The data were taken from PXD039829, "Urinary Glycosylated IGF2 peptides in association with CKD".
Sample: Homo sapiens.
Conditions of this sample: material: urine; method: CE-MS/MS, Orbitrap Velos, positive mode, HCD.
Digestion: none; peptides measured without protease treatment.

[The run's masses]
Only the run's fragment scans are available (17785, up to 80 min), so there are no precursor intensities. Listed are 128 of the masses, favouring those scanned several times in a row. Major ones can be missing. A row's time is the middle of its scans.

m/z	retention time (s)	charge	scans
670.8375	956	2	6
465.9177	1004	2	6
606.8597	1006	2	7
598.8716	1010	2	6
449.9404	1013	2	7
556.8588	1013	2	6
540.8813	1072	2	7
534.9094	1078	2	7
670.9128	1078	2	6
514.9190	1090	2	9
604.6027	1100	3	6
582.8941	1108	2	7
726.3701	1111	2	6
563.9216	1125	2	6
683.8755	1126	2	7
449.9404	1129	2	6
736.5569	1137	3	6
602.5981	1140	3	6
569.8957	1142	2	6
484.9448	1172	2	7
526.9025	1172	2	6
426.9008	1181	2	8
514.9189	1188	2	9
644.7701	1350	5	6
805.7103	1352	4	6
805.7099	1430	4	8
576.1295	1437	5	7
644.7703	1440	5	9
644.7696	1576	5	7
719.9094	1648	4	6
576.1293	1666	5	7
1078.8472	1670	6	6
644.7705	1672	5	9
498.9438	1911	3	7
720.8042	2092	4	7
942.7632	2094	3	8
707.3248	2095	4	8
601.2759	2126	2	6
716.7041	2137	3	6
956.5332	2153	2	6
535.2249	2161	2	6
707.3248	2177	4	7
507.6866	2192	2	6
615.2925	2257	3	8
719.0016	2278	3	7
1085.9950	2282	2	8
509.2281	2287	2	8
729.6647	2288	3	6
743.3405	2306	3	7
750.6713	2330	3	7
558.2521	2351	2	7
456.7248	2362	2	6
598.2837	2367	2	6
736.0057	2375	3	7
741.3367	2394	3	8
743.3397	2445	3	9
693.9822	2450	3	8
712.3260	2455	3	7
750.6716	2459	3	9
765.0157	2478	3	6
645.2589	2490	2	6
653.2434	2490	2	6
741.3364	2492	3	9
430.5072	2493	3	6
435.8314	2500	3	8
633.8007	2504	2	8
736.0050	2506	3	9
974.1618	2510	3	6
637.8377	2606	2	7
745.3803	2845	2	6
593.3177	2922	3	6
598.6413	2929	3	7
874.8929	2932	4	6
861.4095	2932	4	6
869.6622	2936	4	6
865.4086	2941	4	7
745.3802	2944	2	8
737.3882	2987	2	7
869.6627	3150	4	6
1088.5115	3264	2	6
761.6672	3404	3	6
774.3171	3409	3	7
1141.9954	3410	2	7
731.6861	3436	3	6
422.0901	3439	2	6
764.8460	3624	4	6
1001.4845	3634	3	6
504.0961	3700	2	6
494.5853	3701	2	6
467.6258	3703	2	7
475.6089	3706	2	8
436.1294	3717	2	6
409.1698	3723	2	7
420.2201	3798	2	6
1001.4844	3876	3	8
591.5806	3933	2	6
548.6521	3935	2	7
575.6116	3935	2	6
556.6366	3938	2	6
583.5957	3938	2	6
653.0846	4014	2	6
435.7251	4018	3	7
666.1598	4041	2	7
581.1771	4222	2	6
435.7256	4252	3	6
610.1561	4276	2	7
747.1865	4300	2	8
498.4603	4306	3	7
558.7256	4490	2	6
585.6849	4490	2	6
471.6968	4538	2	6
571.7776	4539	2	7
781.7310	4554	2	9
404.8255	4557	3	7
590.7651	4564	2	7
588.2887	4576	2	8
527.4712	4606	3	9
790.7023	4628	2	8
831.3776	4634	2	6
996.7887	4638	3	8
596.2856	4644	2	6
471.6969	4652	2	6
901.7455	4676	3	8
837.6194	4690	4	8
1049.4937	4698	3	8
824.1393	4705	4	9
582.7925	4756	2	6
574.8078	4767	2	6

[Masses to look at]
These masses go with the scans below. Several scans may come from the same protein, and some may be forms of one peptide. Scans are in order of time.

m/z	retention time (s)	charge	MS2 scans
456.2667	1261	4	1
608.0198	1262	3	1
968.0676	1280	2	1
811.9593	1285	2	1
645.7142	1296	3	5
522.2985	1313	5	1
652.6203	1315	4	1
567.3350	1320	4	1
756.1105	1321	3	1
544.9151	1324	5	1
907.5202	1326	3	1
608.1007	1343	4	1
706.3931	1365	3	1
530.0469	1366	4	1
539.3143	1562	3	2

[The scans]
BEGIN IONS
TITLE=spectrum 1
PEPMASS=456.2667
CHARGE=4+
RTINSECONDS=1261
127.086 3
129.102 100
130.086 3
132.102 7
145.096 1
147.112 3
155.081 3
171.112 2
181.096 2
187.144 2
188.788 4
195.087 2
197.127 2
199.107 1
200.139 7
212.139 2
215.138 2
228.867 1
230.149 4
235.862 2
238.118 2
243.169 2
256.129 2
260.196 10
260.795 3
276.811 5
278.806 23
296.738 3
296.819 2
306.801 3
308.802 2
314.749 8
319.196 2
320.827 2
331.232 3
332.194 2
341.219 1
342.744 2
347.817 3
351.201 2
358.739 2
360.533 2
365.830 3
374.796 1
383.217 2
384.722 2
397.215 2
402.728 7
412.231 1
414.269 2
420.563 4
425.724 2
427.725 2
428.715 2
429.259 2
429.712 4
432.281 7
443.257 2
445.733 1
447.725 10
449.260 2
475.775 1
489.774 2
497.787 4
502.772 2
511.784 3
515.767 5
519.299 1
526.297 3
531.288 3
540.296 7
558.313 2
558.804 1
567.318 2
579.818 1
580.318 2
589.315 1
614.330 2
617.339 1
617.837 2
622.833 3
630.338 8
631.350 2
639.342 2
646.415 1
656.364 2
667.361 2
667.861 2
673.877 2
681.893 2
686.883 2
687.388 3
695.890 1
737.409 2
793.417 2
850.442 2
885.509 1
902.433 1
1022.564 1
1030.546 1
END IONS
Best candidate: TKKFSRHHGPTITAKL (confident)
Fragment annotation:
m/z 132.102: y1
m/z 171.112: b3-NH3^2
m/z 212.139: b2-H2O
m/z 230.149: b2
m/z 238.118: internal GPT-H2O
m/z 243.169: y2-NH3
m/z 256.129: internal GPT
m/z 260.196: y2
m/z 331.232: y3
m/z 341.219: b3-NH3
m/z 360.533: b9^3
m/z 414.269: y4-H2O
m/z 432.281: y4
m/z 443.257: b7^2
m/z 502.772: b8-H2O^2
m/z 511.784: b8^2
m/z 531.288: b9-H2O^2
m/z 540.296: b9^2
m/z 579.818: b10-H2O^2
m/z 580.318: b10-H2O^2 13C
m/z 630.338: b11-H2O^2
m/z 639.342: b11^2
m/z 646.415: y6
m/z 686.883: b12-H2O^2
m/z 687.388: b12-H2O^2 13C
m/z 695.890: b12^2
m/z 737.409: b13-H2O^2
m/z 885.509: b7
m/z 1022.564: b8

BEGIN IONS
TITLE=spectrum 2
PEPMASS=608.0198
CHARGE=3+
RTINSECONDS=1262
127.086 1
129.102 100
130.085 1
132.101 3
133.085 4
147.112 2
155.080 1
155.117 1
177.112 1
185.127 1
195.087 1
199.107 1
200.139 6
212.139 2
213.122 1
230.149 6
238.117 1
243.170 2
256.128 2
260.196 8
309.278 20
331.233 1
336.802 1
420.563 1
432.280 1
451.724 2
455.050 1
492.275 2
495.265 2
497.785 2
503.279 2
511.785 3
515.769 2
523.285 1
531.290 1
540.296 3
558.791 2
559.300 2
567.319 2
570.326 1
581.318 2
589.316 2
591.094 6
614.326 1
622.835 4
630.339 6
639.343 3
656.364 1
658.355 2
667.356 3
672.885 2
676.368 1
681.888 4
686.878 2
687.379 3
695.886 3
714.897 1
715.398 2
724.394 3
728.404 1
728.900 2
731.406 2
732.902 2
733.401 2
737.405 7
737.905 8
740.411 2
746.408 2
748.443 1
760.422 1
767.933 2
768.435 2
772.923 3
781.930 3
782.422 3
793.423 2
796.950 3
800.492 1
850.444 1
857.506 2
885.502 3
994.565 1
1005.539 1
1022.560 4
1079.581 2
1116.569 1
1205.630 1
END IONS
Same neutral mass as scan 1, at another charge and at about the same time. The peaks in common include scan 1's b8^2, b9^2, b11^2, b12^2, y1, y2, y3 and y4.
Best candidate: TKKFSRHHGPTITAKL (confident)
Fragment annotation:
m/z 132.101: y1
m/z 212.139: b2-H2O
m/z 213.122: b2-NH3
m/z 230.149: b2
m/z 238.117: internal GPT-H2O
m/z 243.170: y2-NH3
m/z 256.128: internal GPT
m/z 260.196: y2
m/z 331.233: y3
m/z 432.280: y4
m/z 511.785: b8^2
m/z 531.290: b9-H2O^2
m/z 540.296: b9^2
m/z 630.339: b11-H2O^2
m/z 639.343: b11^2
m/z 686.878: b12-H2O^2
m/z 687.379: b12-NH3^2
m/z 695.886: b12^2
m/z 724.394: y13-NH3^2
m/z 732.902: y13^2
m/z 733.401: y13^2 13C
m/z 737.405: b13-H2O^2
m/z 737.905: b13-H2O^2 13C
m/z 746.408: b13^2
m/z 748.443: b6
m/z 772.923: b14-H2O^2
m/z 781.930: b14^2
m/z 796.950: y14^2
m/z 800.492: y8
m/z 857.506: a7
m/z 885.502: b7
m/z 994.565: a8
m/z 1005.539: b8-NH3
m/z 1022.560: b8
m/z 1079.581: b9

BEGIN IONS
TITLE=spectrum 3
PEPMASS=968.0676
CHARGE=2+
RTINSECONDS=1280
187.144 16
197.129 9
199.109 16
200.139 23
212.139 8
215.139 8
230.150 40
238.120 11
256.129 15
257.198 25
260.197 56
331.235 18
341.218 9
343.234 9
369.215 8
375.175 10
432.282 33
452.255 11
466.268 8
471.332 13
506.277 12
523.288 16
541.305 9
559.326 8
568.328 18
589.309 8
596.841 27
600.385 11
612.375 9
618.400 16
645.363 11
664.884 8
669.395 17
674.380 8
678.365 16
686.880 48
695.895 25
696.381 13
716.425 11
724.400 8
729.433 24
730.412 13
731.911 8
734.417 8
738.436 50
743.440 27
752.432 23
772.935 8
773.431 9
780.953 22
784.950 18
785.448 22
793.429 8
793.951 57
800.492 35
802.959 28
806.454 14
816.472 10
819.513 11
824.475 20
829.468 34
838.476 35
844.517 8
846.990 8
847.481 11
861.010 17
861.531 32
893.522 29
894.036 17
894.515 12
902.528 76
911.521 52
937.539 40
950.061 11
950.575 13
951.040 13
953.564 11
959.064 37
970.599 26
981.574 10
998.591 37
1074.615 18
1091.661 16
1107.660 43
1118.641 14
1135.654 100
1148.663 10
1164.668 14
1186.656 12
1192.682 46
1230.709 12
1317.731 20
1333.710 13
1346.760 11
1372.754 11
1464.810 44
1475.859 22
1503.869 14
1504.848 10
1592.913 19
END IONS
Compared with scan 1, this peptide measures about 113.08 Da heavier. Recurring here: scan 1's y2, y3 and y4. Shifted by that mass, divided by the ion's charge: scan 1's b2 to 343.234 (b3 here), b7 to 998.591 (b8 here), b8 to 1135.654 (b9 here), b8^2 to 568.328 (b9^2 here), b9^2 to 596.841 (b10^2 here).
Best candidate: LTKKFSRHHGPTITAKL (confident)
Fragment annotation:
m/z 187.144: a2
m/z 197.129: b2-H2O
m/z 199.109: internal PT
m/z 200.139: internal AK
m/z 212.139: internal TK-H2O
m/z 215.139: b2
m/z 230.150: internal TK
m/z 238.120: internal GPT-H2O
m/z 256.129: internal GPT
m/z 257.198: internal KK
m/z 260.197: y2
m/z 331.235: y3
m/z 343.234: b3
m/z 369.215: internal GPTI
m/z 432.282: y4
m/z 471.332: b4
m/z 559.326: b9-H2O^2
m/z 568.328: b9^2
m/z 596.841: b10^2
m/z 600.385: b5-H2O
m/z 612.375: internal PTITAK
m/z 618.400: b5
m/z 645.363: b11^2
m/z 686.880: b12-H2O^2
m/z 695.895: b12^2
m/z 724.400: y13-NH3^2
m/z 743.440: b13-H2O^2
m/z 752.432: b13^2
m/z 793.951: b14-H2O^2
m/z 800.492: y8
m/z 802.959: b14^2
m/z 829.468: b15-H2O^2
m/z 838.476: b15^2
m/z 844.517: b7-NH3
m/z 861.010: y15^2
m/z 861.531: b7
m/z 893.522: b16-H2O^2
m/z 902.528: b16^2
m/z 911.521: y16^2
m/z 937.539: y9
m/z 959.064: p-H2O^2
m/z 970.599: a8
m/z 981.574: b8-NH3
m/z 998.591: b8
m/z 1074.615: y10
m/z 1107.660: a9
m/z 1118.641: b9-NH3
m/z 1135.654: b9
m/z 1192.682: b10
m/z 1230.709: y11
m/z 1317.731: y12
m/z 1372.754: b12-H2O
m/z 1464.810: y13
m/z 1475.859: a13
m/z 1503.869: b13
m/z 1592.913: y14

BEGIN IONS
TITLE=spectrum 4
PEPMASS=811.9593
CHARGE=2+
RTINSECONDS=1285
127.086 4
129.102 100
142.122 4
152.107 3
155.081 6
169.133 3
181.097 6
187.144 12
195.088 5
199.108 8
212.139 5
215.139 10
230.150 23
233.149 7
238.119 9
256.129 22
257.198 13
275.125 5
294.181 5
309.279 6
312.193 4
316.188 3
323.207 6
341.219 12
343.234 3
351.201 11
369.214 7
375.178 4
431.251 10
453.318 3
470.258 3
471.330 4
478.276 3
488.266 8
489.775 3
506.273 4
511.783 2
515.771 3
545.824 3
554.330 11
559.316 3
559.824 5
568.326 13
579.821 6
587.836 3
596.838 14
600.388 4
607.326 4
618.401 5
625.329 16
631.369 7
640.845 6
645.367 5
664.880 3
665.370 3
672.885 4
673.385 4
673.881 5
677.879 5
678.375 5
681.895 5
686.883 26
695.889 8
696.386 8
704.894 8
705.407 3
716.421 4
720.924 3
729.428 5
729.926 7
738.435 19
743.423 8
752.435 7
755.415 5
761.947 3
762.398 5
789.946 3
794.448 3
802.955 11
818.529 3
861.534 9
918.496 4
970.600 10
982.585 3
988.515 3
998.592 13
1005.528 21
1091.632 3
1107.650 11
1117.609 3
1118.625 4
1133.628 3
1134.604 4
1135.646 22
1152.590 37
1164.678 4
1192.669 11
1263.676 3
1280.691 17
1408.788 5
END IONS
Compared with scan 3, this peptide measures about 312.22 Da lighter. Recurring here: scan 3's b8, b9, b9^2, b10, b10^2, b11^2, b12^2 and b13^2. Shifted by that mass: scan 3's y8 to 488.266 (y5 here), y9 to 625.329 (y6 here), y10 to 762.398 (y7 here), y11 to 918.496 (y8 here), y12 to 1005.528 (y9 here).
Best candidate: LTKKFSRHHGPTIT (confident)
Fragment annotation:
m/z 127.086: internal GP-CO
m/z 155.081: internal GP
m/z 181.097: internal PT-H2O
m/z 187.144: a2
m/z 195.088: internal HG
m/z 199.108: internal PT
m/z 212.139: internal TK-H2O
m/z 215.139: b2
m/z 230.150: internal TK
m/z 233.149: y2
m/z 238.119: internal GPT-H2O
m/z 256.129: internal GPT
m/z 257.198: internal KK
m/z 275.125: internal HH
m/z 294.181: internal PTI-H2O
m/z 312.193: internal PTI
m/z 316.188: y3-H2O
m/z 343.234: b3
m/z 369.214: internal GPTI
m/z 431.251: y4
m/z 453.318: b4-H2O
m/z 470.258: y5-H2O
m/z 471.330: b4
m/z 488.266: y5
m/z 559.316: b9-H2O^2
m/z 559.824: b9-NH3^2
m/z 568.326: b9^2
m/z 587.836: b10-H2O^2
m/z 596.838: b10^2
m/z 600.388: b5-H2O
m/z 607.326: y6-H2O
m/z 618.401: b5
m/z 625.329: y6
m/z 640.845: y11^2
m/z 645.367: b11^2
m/z 686.883: b12-H2O^2
m/z 695.889: b12^2
m/z 696.386: y12-NH3^2
m/z 704.894: y12^2
m/z 743.423: b13-H2O^2
m/z 752.435: b13^2
m/z 755.415: y13^2
m/z 762.398: y7
m/z 802.955: p-H2O^2
m/z 861.534: b7
m/z 918.496: y8
m/z 970.600: a8
m/z 988.515: y9-NH3
m/z 998.592: b8
m/z 1005.528: y9
m/z 1107.650: a9
m/z 1118.625: b9-NH3
m/z 1135.646: b9
m/z 1152.590: y10
m/z 1164.678: a10
m/z 1192.669: b10
m/z 1263.676: y11-NH3
m/z 1280.691: y11
m/z 1408.788: y12

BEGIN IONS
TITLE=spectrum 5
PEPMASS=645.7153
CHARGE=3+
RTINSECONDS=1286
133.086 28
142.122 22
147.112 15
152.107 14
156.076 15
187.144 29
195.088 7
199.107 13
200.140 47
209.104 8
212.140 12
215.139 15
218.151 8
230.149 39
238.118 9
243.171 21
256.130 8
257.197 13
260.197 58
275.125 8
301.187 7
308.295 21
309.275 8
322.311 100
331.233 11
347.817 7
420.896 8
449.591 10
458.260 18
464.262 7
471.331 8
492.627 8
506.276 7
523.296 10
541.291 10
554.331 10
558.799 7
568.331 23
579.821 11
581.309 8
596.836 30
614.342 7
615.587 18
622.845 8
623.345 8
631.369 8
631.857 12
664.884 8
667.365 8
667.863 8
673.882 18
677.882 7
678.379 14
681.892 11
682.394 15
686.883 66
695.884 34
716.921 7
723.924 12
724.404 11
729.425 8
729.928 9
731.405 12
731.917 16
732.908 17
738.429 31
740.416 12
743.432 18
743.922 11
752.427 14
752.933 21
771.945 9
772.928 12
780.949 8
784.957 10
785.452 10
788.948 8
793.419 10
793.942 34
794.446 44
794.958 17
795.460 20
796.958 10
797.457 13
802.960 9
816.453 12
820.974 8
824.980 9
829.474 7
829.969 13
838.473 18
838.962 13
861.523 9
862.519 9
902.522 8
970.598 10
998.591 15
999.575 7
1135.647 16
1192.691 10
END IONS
Same neutral mass as scan 3, in a different charge state and at about the same time. Shared peaks include that scan's b10^2, b12^2, b13^2, b14^2, b15^2, b16^2, y2 and y3.
Best candidate: LTKKFSRHHGPTITAKL (confident)
Fragment annotation:
m/z 187.144: a2
m/z 215.139: b2
m/z 238.118: internal GPT-H2O
m/z 243.171: y2-NH3
m/z 256.130: internal GPT
m/z 260.197: y2
m/z 301.187: b5-NH3^2
m/z 331.233: y3
m/z 471.331: b4
m/z 568.331: b9^2
m/z 596.836: b10^2
m/z 686.883: b12-H2O^2
m/z 695.884: b12^2
m/z 724.404: y13-NH3^2
m/z 732.908: y13^2
m/z 743.432: b13-H2O^2
m/z 743.922: b13-NH3^2
m/z 752.427: b13^2
m/z 752.933: b13^2 13C
m/z 793.942: b14-H2O^2
m/z 794.446: b14-NH3^2
m/z 796.958: y14^2
m/z 797.457: y14^2 13C
m/z 802.960: b14^2
m/z 829.474: b15-H2O^2
m/z 829.969: b15-NH3^2
m/z 838.473: b15^2
m/z 861.523: b7
m/z 862.519: b7 13C
m/z 902.522: b16^2
m/z 970.598: a8
m/z 998.591: b8
m/z 1135.647: b9
m/z 1192.691: b10

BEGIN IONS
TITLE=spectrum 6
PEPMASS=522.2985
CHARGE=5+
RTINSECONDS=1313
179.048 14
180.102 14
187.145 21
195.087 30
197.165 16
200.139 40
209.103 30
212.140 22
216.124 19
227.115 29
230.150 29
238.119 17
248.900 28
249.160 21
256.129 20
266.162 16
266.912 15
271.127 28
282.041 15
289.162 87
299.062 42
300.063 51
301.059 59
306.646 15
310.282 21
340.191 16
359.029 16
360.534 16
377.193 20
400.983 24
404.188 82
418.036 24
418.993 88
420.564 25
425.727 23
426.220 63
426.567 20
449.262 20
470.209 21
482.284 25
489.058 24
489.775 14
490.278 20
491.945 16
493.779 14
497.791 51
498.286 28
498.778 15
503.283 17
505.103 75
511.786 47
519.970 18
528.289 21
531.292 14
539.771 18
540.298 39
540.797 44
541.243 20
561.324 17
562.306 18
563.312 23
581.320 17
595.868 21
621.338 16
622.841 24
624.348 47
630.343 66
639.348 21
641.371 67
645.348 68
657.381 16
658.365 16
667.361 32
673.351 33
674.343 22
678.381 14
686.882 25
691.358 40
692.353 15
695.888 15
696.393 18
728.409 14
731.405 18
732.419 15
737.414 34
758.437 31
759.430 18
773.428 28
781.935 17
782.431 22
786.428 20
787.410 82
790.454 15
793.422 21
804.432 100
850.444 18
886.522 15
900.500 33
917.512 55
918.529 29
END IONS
Against scan 1, this peptide measures about 785.42 Da heavier. Recurring here: scan 1's b2, b8^2, b9^2, b9^3, b11^2 and b12^2. Shifted by that mass: that scan's y1 to 917.512 (y8 here).
Best candidate: TKKFSRHHGPTITAKLYGRAPQL (probable)
Fragment annotation:
m/z 212.140: b2-H2O
m/z 230.150: b2
m/z 238.119: internal GPT-H2O
m/z 256.129: internal GPT
m/z 340.191: y3-NH3
m/z 360.534: b9^3
m/z 377.193: internal YGR
m/z 426.567: b11^3
m/z 490.278: internal LYGR
m/z 511.786: b8^2
m/z 531.292: b9-H2O^2
m/z 540.298: b9^2
m/z 540.797: b9^2 13C
m/z 624.348: y6-NH3
m/z 630.343: b11-H2O^2
m/z 639.348: b11^2
m/z 641.371: y6
m/z 657.381: y12-NH3^2
m/z 686.882: b12-H2O^2
m/z 695.888: b12^2
m/z 696.393: b12^2 13C
m/z 737.414: b13-H2O^2
m/z 773.428: b14-NH3^2
m/z 781.935: b14^2
m/z 782.431: b14^2 13C
m/z 787.410: y7-NH3
m/z 804.432: y7
m/z 900.500: y8-NH3
m/z 917.512: y8

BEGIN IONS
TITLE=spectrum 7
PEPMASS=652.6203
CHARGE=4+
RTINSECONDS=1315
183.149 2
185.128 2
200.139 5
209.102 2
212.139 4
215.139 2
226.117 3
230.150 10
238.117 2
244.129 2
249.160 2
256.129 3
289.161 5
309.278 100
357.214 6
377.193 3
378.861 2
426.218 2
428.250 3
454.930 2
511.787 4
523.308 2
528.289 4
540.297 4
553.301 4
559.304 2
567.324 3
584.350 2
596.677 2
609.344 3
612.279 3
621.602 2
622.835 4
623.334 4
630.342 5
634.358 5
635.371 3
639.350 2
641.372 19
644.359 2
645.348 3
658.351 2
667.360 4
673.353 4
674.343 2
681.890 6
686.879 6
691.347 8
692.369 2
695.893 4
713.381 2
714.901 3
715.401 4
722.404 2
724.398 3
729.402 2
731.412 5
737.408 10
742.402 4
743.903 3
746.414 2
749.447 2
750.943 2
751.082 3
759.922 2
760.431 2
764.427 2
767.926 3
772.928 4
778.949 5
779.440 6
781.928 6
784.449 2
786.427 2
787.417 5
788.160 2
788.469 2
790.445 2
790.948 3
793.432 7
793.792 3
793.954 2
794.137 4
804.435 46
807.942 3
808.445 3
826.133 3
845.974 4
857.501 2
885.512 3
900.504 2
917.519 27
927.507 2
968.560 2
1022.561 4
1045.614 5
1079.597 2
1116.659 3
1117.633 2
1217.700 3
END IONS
The same neutral mass as scan 6, in a different charge state and at about the same time. Recurring here: that scan's b8^2, b9^2, b11^2, b12^2, b14^2, y6, y7 and y8.
Best candidate: TKKFSRHHGPTITAKLYGRAPQL (confident)
Fragment annotation:
m/z 200.139: internal AK
m/z 212.139: b2-H2O
m/z 215.139: internal TI
m/z 226.117: internal PQ
m/z 230.150: b2
m/z 238.117: internal GPT-H2O
m/z 256.129: internal GPT
m/z 357.214: y3
m/z 377.193: internal YGR
m/z 428.250: y4
m/z 511.787: b8^2
m/z 523.308: y9^2
m/z 540.297: b9^2
m/z 567.324: y5-NH3
m/z 584.350: y5
m/z 609.344: y11^2
m/z 630.342: b11-H2O^2
m/z 639.350: b11^2
m/z 641.372: y6
m/z 686.879: b12-H2O^2
m/z 695.893: b12^2
m/z 731.412: b6-NH3
m/z 737.408: b13-H2O^2
m/z 746.414: b13^2
m/z 751.082: b20^3
m/z 772.928: b14-H2O^2
m/z 781.928: b14^2
m/z 784.449: y15-H2O^2
m/z 787.417: y7-NH3
m/z 793.432: y21^3
m/z 804.435: y7
m/z 826.133: b22^3
m/z 845.974: b15^2
m/z 885.512: b7
m/z 900.504: y8-NH3
m/z 917.519: y8
m/z 1022.561: b8
m/z 1045.614: y9
m/z 1079.597: b9
m/z 1116.659: y10
m/z 1117.633: b20-NH3^2
m/z 1217.700: y11

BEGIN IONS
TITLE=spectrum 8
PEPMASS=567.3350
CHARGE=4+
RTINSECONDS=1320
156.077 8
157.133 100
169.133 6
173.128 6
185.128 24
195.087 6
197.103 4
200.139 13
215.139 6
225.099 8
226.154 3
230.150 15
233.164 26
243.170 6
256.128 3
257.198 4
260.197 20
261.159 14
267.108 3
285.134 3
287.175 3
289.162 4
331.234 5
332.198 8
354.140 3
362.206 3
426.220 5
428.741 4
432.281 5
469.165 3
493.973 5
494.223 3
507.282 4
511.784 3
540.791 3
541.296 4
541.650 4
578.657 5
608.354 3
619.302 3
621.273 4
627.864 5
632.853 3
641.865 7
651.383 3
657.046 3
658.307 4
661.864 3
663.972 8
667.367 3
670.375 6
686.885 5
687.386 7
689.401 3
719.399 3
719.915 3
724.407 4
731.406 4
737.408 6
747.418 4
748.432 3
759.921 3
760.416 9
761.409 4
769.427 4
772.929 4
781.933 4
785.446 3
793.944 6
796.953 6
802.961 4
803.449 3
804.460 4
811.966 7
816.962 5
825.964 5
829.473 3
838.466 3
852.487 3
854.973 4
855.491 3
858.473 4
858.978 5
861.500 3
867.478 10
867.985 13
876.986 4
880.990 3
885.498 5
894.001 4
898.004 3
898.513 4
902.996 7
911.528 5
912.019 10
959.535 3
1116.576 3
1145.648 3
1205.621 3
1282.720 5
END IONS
Relative to scan 5, this peptide measures about 331.19 Da heavier. Recurring here: scan 5's y2, y3 and y14^2.
Best candidate: AIFLTKKFSRHHGPTITAKL (probable)
Fragment annotation:
m/z 157.133: a2
m/z 185.128: b2
m/z 243.170: y2-NH3
m/z 256.128: internal GPT
m/z 260.197: y2
m/z 331.234: y3
m/z 332.198: b3
m/z 362.206: internal FLT
m/z 432.281: y4
m/z 796.953: y14^2
m/z 911.528: y16^2
m/z 959.535: b17-H2O^2

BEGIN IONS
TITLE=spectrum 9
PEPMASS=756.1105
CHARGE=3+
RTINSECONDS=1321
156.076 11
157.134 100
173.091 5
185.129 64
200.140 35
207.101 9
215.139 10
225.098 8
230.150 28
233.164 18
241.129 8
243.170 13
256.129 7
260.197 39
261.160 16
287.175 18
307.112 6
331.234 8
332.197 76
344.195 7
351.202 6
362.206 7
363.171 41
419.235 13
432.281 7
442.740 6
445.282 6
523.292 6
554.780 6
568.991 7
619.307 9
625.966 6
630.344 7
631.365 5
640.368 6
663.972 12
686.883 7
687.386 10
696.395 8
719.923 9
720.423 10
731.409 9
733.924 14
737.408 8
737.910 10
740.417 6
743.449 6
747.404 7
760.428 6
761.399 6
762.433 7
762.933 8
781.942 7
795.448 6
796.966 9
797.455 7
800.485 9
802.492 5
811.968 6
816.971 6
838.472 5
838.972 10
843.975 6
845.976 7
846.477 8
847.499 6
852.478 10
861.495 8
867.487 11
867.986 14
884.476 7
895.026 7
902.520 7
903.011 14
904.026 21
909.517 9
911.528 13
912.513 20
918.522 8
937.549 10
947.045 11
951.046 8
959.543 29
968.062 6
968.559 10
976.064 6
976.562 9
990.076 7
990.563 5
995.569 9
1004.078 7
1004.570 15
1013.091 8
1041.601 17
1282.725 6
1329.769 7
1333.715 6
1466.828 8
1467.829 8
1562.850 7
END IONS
The same neutral mass as scan 8, at another charge and at about the same time. Recurring here: scan 8's b2, b3, y2, y3, y4, y14^2 and y16^2.
Best candidate: AIFLTKKFSRHHGPTITAKL (confident)
Fragment annotation:
m/z 157.134: a2
m/z 173.091: internal TA
m/z 185.129: b2
m/z 200.140: internal AK
m/z 215.139: internal LT
m/z 230.150: internal TK
m/z 233.164: internal IF-CO
m/z 243.170: y2-NH3
m/z 256.129: internal GPT
m/z 260.197: y2
m/z 261.160: internal IF
m/z 331.234: y3
m/z 332.197: b3
m/z 344.195: internal FLT-H2O
m/z 362.206: internal FLT
m/z 432.281: y4
m/z 445.282: b4
m/z 733.924: b12^2
m/z 762.433: b13^2
m/z 762.933: b13^2 13C
m/z 796.966: y14^2
m/z 800.485: y8
m/z 852.478: b15-H2O^2
m/z 861.495: b15^2
m/z 902.520: y16-H2O^2
m/z 903.011: y16-NH3^2
m/z 909.517: b16-NH3^2
m/z 911.528: y16^2
m/z 937.549: y9
m/z 959.543: b17-H2O^2
m/z 968.062: y17^2
m/z 968.559: b17^2
m/z 995.569: b18-NH3^2
m/z 1004.078: b18^2
m/z 1041.601: y18^2
m/z 1329.769: b11
m/z 1466.828: b12
m/z 1467.829: b12 13C

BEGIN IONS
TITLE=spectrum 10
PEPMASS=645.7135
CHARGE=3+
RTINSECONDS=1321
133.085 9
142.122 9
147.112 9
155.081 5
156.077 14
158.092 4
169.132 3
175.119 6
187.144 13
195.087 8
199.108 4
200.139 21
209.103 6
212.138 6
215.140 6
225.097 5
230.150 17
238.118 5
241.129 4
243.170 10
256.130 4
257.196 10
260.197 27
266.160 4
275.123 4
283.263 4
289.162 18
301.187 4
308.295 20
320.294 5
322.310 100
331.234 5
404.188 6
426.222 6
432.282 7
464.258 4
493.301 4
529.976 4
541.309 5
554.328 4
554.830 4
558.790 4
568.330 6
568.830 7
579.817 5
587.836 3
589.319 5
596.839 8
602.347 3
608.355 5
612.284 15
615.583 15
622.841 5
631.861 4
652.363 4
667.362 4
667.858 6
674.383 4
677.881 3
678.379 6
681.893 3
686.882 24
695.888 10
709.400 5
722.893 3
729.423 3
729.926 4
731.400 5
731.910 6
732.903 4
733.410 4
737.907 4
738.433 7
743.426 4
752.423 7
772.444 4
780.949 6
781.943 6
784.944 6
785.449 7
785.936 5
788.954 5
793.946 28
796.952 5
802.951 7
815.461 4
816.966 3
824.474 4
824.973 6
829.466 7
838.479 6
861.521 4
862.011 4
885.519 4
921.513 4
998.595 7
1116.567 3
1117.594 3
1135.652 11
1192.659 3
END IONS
The same neutral mass as scan 3, in a different charge state. The peaks in common include that scan's b10^2, b12^2, b13^2, b14^2, b15^2, y2, y3 and y4.
Best candidate: LTKKFSRHHGPTITAKL (confident)
Fragment annotation:
m/z 187.144: a2
m/z 215.140: b2
m/z 238.118: internal GPT-H2O
m/z 243.170: y2-NH3
m/z 256.130: internal GPT
m/z 260.197: y2
m/z 301.187: b5-NH3^2
m/z 331.234: y3
m/z 432.282: y4
m/z 568.330: b9^2
m/z 568.830: b9^2 13C
m/z 587.836: b10-H2O^2
m/z 596.839: b10^2
m/z 686.882: b12-H2O^2
m/z 695.888: b12^2
m/z 732.903: y13^2
m/z 733.410: y13^2 13C
m/z 743.426: b13-H2O^2
m/z 752.423: b13^2
m/z 793.946: b14-H2O^2
m/z 796.952: y14^2
m/z 802.951: b14^2
m/z 829.466: b15-H2O^2
m/z 838.479: b15^2
m/z 861.521: b7
m/z 998.595: b8
m/z 1135.652: b9
m/z 1192.659: b10

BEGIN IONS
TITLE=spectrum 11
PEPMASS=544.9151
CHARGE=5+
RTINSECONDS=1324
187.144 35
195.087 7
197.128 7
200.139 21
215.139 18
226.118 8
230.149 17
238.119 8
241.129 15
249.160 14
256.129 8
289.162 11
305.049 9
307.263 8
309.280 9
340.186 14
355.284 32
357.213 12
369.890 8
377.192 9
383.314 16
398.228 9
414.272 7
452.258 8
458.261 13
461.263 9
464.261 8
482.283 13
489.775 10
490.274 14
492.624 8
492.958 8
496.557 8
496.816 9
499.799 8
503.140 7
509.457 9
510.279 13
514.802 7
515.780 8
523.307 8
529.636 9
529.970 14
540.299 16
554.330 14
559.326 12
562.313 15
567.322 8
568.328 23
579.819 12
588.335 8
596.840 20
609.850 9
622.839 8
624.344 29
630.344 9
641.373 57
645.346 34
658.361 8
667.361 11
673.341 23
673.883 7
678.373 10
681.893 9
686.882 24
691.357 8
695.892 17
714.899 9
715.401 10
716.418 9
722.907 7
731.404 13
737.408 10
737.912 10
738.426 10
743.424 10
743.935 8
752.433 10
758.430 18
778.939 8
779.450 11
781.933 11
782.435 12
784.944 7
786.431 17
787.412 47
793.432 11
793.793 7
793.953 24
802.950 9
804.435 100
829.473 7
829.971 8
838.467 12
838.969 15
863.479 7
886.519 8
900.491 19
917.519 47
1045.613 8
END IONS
Relative to scan 6, the neutral mass is about 113.08 Da heavier. Recurring here: scan 6's y6, y7 and y8. Moved by the same mass, divided by the ion's charge: that scan's b8^2 to 568.328 (b9^2 here), b9^2 to 596.840 (b10^2 here), b9^3 to 398.228 (b10^3 here), b11^2 to 695.892 (b12^2 here), b11^3 to 464.261 (b12^3 here).
Best candidate: LTKKFSRHHGPTITAKLYGRAPQL (confident)
Fragment annotation:
m/z 187.144: a2
m/z 195.087: internal HG
m/z 197.128: b2-H2O
m/z 200.139: internal AK
m/z 215.139: b2
m/z 226.118: internal PQ
m/z 230.149: internal TK
m/z 238.119: internal GPT-H2O
m/z 256.129: internal GPT
m/z 340.186: y3-NH3
m/z 357.213: y3
m/z 377.192: internal YGR
m/z 398.228: b10^3
m/z 414.272: internal ITAK
m/z 464.261: b12^3
m/z 490.274: internal LYGR
m/z 499.799: b8^2
m/z 514.802: y9-NH3^2
m/z 523.307: y9^2
m/z 567.322: y5-NH3
m/z 568.328: b9^2
m/z 596.840: b10^2
m/z 624.344: y6-NH3
m/z 641.373: y6
m/z 686.882: b12-H2O^2
m/z 695.892: b12^2
m/z 716.418: y13^2
m/z 743.424: b13-H2O^2
m/z 752.433: b13^2
m/z 784.944: y15-NH3^2
m/z 787.412: y7-NH3
m/z 793.953: b14-H2O^2
m/z 802.950: b14^2
m/z 804.435: y7
m/z 829.473: b15-H2O^2
m/z 829.971: b15-H2O^2 13C
m/z 838.467: b15^2
m/z 838.969: b15^2 13C
m/z 900.491: y8-NH3
m/z 917.519: y8
m/z 1045.613: y9

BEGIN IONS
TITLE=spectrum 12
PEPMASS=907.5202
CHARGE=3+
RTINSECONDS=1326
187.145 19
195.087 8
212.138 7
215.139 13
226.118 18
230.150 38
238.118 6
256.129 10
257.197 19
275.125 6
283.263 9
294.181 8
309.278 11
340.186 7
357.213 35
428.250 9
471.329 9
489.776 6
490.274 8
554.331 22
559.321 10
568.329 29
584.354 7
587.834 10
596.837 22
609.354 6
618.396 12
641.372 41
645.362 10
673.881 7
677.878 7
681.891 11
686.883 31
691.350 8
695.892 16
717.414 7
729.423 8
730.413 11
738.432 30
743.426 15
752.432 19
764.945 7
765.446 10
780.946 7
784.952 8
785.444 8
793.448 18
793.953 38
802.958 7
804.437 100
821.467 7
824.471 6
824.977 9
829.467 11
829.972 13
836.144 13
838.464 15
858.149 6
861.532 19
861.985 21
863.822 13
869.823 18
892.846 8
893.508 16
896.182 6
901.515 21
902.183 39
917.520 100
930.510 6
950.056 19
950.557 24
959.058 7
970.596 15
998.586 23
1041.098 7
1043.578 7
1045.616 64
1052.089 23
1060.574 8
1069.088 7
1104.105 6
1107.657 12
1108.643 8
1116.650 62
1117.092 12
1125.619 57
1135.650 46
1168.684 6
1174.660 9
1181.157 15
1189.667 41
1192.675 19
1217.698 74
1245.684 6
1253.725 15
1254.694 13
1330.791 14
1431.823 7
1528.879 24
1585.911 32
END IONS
Same neutral mass as scan 11, in a different charge state and at about the same time. The peaks in common include that scan's b13^2, b14^2, b15^2, y3, y6, y7, y8 and y9.
Best candidate: LTKKFSRHHGPTITAKLYGRAPQL (confident)
Fragment annotation:
m/z 187.145: a2
m/z 195.087: internal HG
m/z 212.138: internal TK-H2O
m/z 215.139: b2
m/z 226.118: internal PQ
m/z 230.150: internal TK
m/z 238.118: internal GPT-H2O
m/z 256.129: internal GPT
m/z 257.197: internal KK
m/z 275.125: internal HH
m/z 340.186: y3-NH3
m/z 357.213: y3
m/z 428.250: y4
m/z 471.329: b4
m/z 490.274: internal LYGR
m/z 559.321: b9-H2O^2
m/z 568.329: b9^2
m/z 584.354: y5
m/z 587.834: b10-H2O^2
m/z 596.837: b10^2
m/z 609.354: y11^2
m/z 618.396: b5
m/z 641.372: y6
m/z 645.362: b11^2
m/z 686.883: b12-H2O^2
m/z 695.892: b12^2
m/z 743.426: b13-H2O^2
m/z 752.432: b13^2
m/z 764.945: y14^2
m/z 765.446: y14^2 13C
m/z 784.952: y15-NH3^2
m/z 793.448: y15^2
m/z 793.953: b14-H2O^2
m/z 802.958: b14^2
m/z 804.437: y7
m/z 829.467: b15-H2O^2
m/z 829.972: b15-NH3^2
m/z 836.144: y22^3
m/z 838.464: b15^2
m/z 861.532: b7
m/z 861.985: y16^2
m/z 869.823: y23^3
m/z 893.508: b16-H2O^2
m/z 901.515: p-H2O^3
m/z 917.520: y8
m/z 930.510: y17^2
m/z 950.056: b17-H2O^2
m/z 950.557: b17-NH3^2
m/z 959.058: b17^2
m/z 970.596: a8
m/z 998.586: b8
m/z 1043.578: y19-NH3^2
m/z 1045.616: y9
m/z 1052.089: y19^2
m/z 1060.574: b19-NH3^2
m/z 1069.088: b19^2
m/z 1107.657: a9
m/z 1116.650: y10
m/z 1117.092: y20-NH3^2
m/z 1125.619: y20^2
m/z 1135.650: b9
m/z 1174.660: b10-H2O
m/z 1181.157: y21-NH3^2
m/z 1189.667: y21^2
m/z 1192.675: b10
m/z 1217.698: y11
m/z 1253.725: y22^2
m/z 1330.791: y12
m/z 1431.823: y13
m/z 1528.879: y14
m/z 1585.911: y15

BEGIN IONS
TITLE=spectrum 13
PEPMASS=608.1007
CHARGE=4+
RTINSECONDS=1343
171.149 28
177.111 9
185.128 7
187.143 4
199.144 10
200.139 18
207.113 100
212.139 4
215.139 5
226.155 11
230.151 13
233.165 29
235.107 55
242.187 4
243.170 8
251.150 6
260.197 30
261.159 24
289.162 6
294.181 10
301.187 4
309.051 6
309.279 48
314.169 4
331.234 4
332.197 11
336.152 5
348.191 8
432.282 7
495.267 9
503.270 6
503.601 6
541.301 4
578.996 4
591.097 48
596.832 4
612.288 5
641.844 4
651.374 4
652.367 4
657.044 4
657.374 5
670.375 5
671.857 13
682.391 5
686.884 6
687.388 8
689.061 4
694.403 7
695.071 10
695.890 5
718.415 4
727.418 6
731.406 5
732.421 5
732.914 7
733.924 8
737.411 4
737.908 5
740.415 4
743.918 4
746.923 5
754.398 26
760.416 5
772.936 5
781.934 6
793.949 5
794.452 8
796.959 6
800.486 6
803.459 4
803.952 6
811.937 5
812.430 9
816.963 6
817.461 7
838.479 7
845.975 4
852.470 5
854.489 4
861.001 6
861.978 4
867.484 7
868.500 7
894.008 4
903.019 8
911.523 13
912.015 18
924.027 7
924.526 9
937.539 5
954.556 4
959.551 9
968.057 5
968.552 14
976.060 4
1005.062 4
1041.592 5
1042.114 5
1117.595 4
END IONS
Compared with scan 8, this peptide measures about 163.06 Da heavier. Recurring here: that scan's y2, y3, y4, y14^2 and y16^2. Moved by the same mass: scan 8's b2 to 348.191 (b3 here), b3 to 495.267 (b4 here).
Best candidate: YAIFLTKKFSRHHGPTITAKL (confident)
Fragment annotation:
m/z 207.113: a2
m/z 235.107: b2
m/z 242.187: y2-H2O
m/z 243.170: y2-NH3
m/z 260.197: y2
m/z 301.187: internal TAK
m/z 331.234: y3
m/z 332.197: internal AIF
m/z 348.191: b3
m/z 432.282: y4
m/z 495.267: b4
m/z 732.421: y19^3
m/z 732.914: y13^2
m/z 737.908: b12-H2O^2
m/z 746.923: b12^2
m/z 796.959: y14^2
m/z 800.486: y8
m/z 861.001: y15^2
m/z 903.019: y16-NH3^2
m/z 911.523: y16^2
m/z 937.539: y9
m/z 959.551: y17-NH3^2
m/z 968.057: y17^2
m/z 1041.592: y18^2

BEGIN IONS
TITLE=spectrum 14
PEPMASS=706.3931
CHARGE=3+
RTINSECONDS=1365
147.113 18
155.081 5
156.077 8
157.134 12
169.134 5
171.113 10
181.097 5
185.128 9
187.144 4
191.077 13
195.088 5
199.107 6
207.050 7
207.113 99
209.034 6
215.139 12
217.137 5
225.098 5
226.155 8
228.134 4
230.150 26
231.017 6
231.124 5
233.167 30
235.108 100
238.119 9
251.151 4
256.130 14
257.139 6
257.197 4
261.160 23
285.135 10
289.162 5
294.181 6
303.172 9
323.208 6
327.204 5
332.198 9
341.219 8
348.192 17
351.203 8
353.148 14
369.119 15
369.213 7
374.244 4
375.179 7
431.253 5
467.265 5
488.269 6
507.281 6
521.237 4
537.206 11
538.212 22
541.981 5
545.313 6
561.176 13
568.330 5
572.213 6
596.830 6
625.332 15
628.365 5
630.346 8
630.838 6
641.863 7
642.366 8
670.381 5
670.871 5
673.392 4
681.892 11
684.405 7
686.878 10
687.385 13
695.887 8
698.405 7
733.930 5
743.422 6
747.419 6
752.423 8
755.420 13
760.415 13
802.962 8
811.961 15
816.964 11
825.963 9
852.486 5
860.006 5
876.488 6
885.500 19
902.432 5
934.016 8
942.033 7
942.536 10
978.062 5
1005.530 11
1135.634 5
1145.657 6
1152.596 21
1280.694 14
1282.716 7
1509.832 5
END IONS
Against scan 13, the neutral mass is about 312.22 Da lighter. Recurring here: scan 13's b2 and b3. Shifted by that mass, divided by the ion's charge: that scan's y8 to 488.269 (y5 here), y9 to 625.332 (y6 here), y16^2 to 755.420 (y13^2 here), y17^2 to 811.961 (y14^2 here), y18^2 to 885.500 (y15^2 here).
Best candidate: YAIFLTKKFSRHHGPTIT (confident)
Fragment annotation:
m/z 207.113: a2
m/z 215.139: y2-H2O
m/z 235.108: b2
m/z 238.119: internal GPT-H2O
m/z 256.130: internal GPT
m/z 332.198: internal AIF
m/z 348.192: b3
m/z 369.213: internal GPTI
m/z 374.244: internal IFL
m/z 431.253: y4
m/z 488.269: y5
m/z 625.332: y6
m/z 628.365: y16^3
m/z 695.887: y12-H2O^2
m/z 755.420: y13^2
m/z 802.962: y14-H2O^2
m/z 811.961: y14^2
m/z 876.488: y15-H2O^2
m/z 885.500: y15^2
m/z 934.016: b16-H2O^2
m/z 942.033: y16^2
m/z 942.536: y16^2 13C
m/z 1005.530: y9
m/z 1152.596: y10
m/z 1280.694: y11
m/z 1509.832: y13

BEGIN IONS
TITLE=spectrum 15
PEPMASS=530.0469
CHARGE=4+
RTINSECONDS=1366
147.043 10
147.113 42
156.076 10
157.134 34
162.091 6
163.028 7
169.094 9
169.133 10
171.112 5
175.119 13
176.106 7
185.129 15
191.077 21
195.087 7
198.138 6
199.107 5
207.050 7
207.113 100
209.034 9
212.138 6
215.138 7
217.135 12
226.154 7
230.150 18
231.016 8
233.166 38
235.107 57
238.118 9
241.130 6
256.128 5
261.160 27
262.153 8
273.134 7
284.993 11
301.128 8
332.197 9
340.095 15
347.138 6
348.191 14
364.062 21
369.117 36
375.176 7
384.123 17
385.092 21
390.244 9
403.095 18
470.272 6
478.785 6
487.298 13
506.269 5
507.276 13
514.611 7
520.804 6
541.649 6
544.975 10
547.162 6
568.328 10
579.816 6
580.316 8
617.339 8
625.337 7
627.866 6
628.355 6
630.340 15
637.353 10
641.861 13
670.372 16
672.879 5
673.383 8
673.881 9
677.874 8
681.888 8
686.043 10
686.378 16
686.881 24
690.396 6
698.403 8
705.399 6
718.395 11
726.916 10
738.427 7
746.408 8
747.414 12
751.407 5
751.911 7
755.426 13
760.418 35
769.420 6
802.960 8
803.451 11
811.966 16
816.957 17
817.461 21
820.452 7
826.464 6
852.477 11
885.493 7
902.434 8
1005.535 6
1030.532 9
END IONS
Same neutral mass as scan 14, at another charge and at about the same time. Recurring here: that scan's b2, b3, y6, y9, y13^2, y14^2, y15^2 and y16^3.
Best candidate: YAIFLTKKFSRHHGPTIT (probable)
Fragment annotation:
m/z 207.113: a2
m/z 215.138: y2-H2O
m/z 235.107: b2
m/z 348.191: b3
m/z 470.272: y12^3
m/z 541.649: y14^3
m/z 625.337: y6
m/z 628.355: y16^3
m/z 738.427: b12-NH3^2
m/z 746.408: y13-H2O^2
m/z 755.426: y13^2
m/z 802.960: y14-H2O^2
m/z 803.451: y14-NH3^2
m/z 811.966: y14^2
m/z 820.452: b7-NH3
m/z 885.493: y15^2
m/z 1005.535: y9

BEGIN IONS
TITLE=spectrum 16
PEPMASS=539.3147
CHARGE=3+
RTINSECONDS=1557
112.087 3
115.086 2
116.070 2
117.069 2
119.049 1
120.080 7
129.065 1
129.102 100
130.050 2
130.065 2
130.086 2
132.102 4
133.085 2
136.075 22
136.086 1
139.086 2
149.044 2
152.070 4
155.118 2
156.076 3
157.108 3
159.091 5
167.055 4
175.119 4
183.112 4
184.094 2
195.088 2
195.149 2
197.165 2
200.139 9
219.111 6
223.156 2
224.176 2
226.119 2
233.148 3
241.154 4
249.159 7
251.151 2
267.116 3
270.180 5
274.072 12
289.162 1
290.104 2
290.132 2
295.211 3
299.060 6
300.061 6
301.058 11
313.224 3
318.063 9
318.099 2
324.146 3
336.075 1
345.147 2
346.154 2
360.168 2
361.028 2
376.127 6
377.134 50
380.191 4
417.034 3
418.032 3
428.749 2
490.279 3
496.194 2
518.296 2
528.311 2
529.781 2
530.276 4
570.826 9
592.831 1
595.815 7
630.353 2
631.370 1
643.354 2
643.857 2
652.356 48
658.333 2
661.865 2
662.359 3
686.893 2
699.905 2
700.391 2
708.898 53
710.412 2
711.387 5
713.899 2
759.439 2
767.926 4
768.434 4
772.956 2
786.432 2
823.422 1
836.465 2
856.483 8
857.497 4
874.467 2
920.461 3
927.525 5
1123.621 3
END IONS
Best candidate: AKLYGRAPQLRETL (confident)
Fragment annotation:
m/z 112.087: immonium R-NH3
m/z 132.102: y1
m/z 136.075: immonium Y
m/z 183.112: b2-NH3
m/z 200.139: b2
m/z 233.148: y2
m/z 295.211: b3-H2O
m/z 313.224: b3
m/z 428.749: y7^2
m/z 490.279: internal LYGR
m/z 518.296: y4
m/z 570.826: y10^2
m/z 631.370: y5
m/z 643.354: y11-H2O^2
m/z 643.857: y11-NH3^2
m/z 652.356: y11^2
m/z 699.905: y12-H2O^2
m/z 700.391: y12-NH3^2
m/z 708.898: y12^2
m/z 759.439: y6
m/z 772.956: y13^2
m/z 856.483: y7
m/z 857.497: b8
m/z 927.525: y8
m/z 1123.621: y10-NH3

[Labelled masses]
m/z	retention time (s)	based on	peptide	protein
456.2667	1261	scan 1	TKKFSRHHGPTITAKL	AMBP
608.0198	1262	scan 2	TKKFSRHHGPTITAKL	AMBP
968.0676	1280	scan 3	LTKKFSRHHGPTITAKL	AMBP
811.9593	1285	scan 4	LTKKFSRHHGPTIT	AMBP
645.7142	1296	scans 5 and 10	LTKKFSRHHGPTITAKL	AMBP
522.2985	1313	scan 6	TKKFSRHHGPTITAKLYGRAPQL	AMBP
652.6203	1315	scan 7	TKKFSRHHGPTITAKLYGRAPQL	AMBP
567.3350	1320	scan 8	AIFLTKKFSRHHGPTITAKL	AMBP
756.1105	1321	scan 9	AIFLTKKFSRHHGPTITAKL	AMBP
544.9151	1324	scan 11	LTKKFSRHHGPTITAKLYGRAPQL	AMBP
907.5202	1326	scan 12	LTKKFSRHHGPTITAKLYGRAPQL	AMBP
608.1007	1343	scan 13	YAIFLTKKFSRHHGPTITAKL	AMBP
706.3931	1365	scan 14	YAIFLTKKFSRHHGPTIT	AMBP
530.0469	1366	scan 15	YAIFLTKKFSRHHGPTIT	AMBP
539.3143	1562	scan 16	AKLYGRAPQLRETL	AMBP

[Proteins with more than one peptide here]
- Scans 1, 2, 3, 4, 5, 6, 7, 8, 9, 10, 11, 12, 13, 14, 15 and 16: 9 peptides of Protein AMBP (AMBP, P02760). These scans cover residues 130-161 of its 352 residues.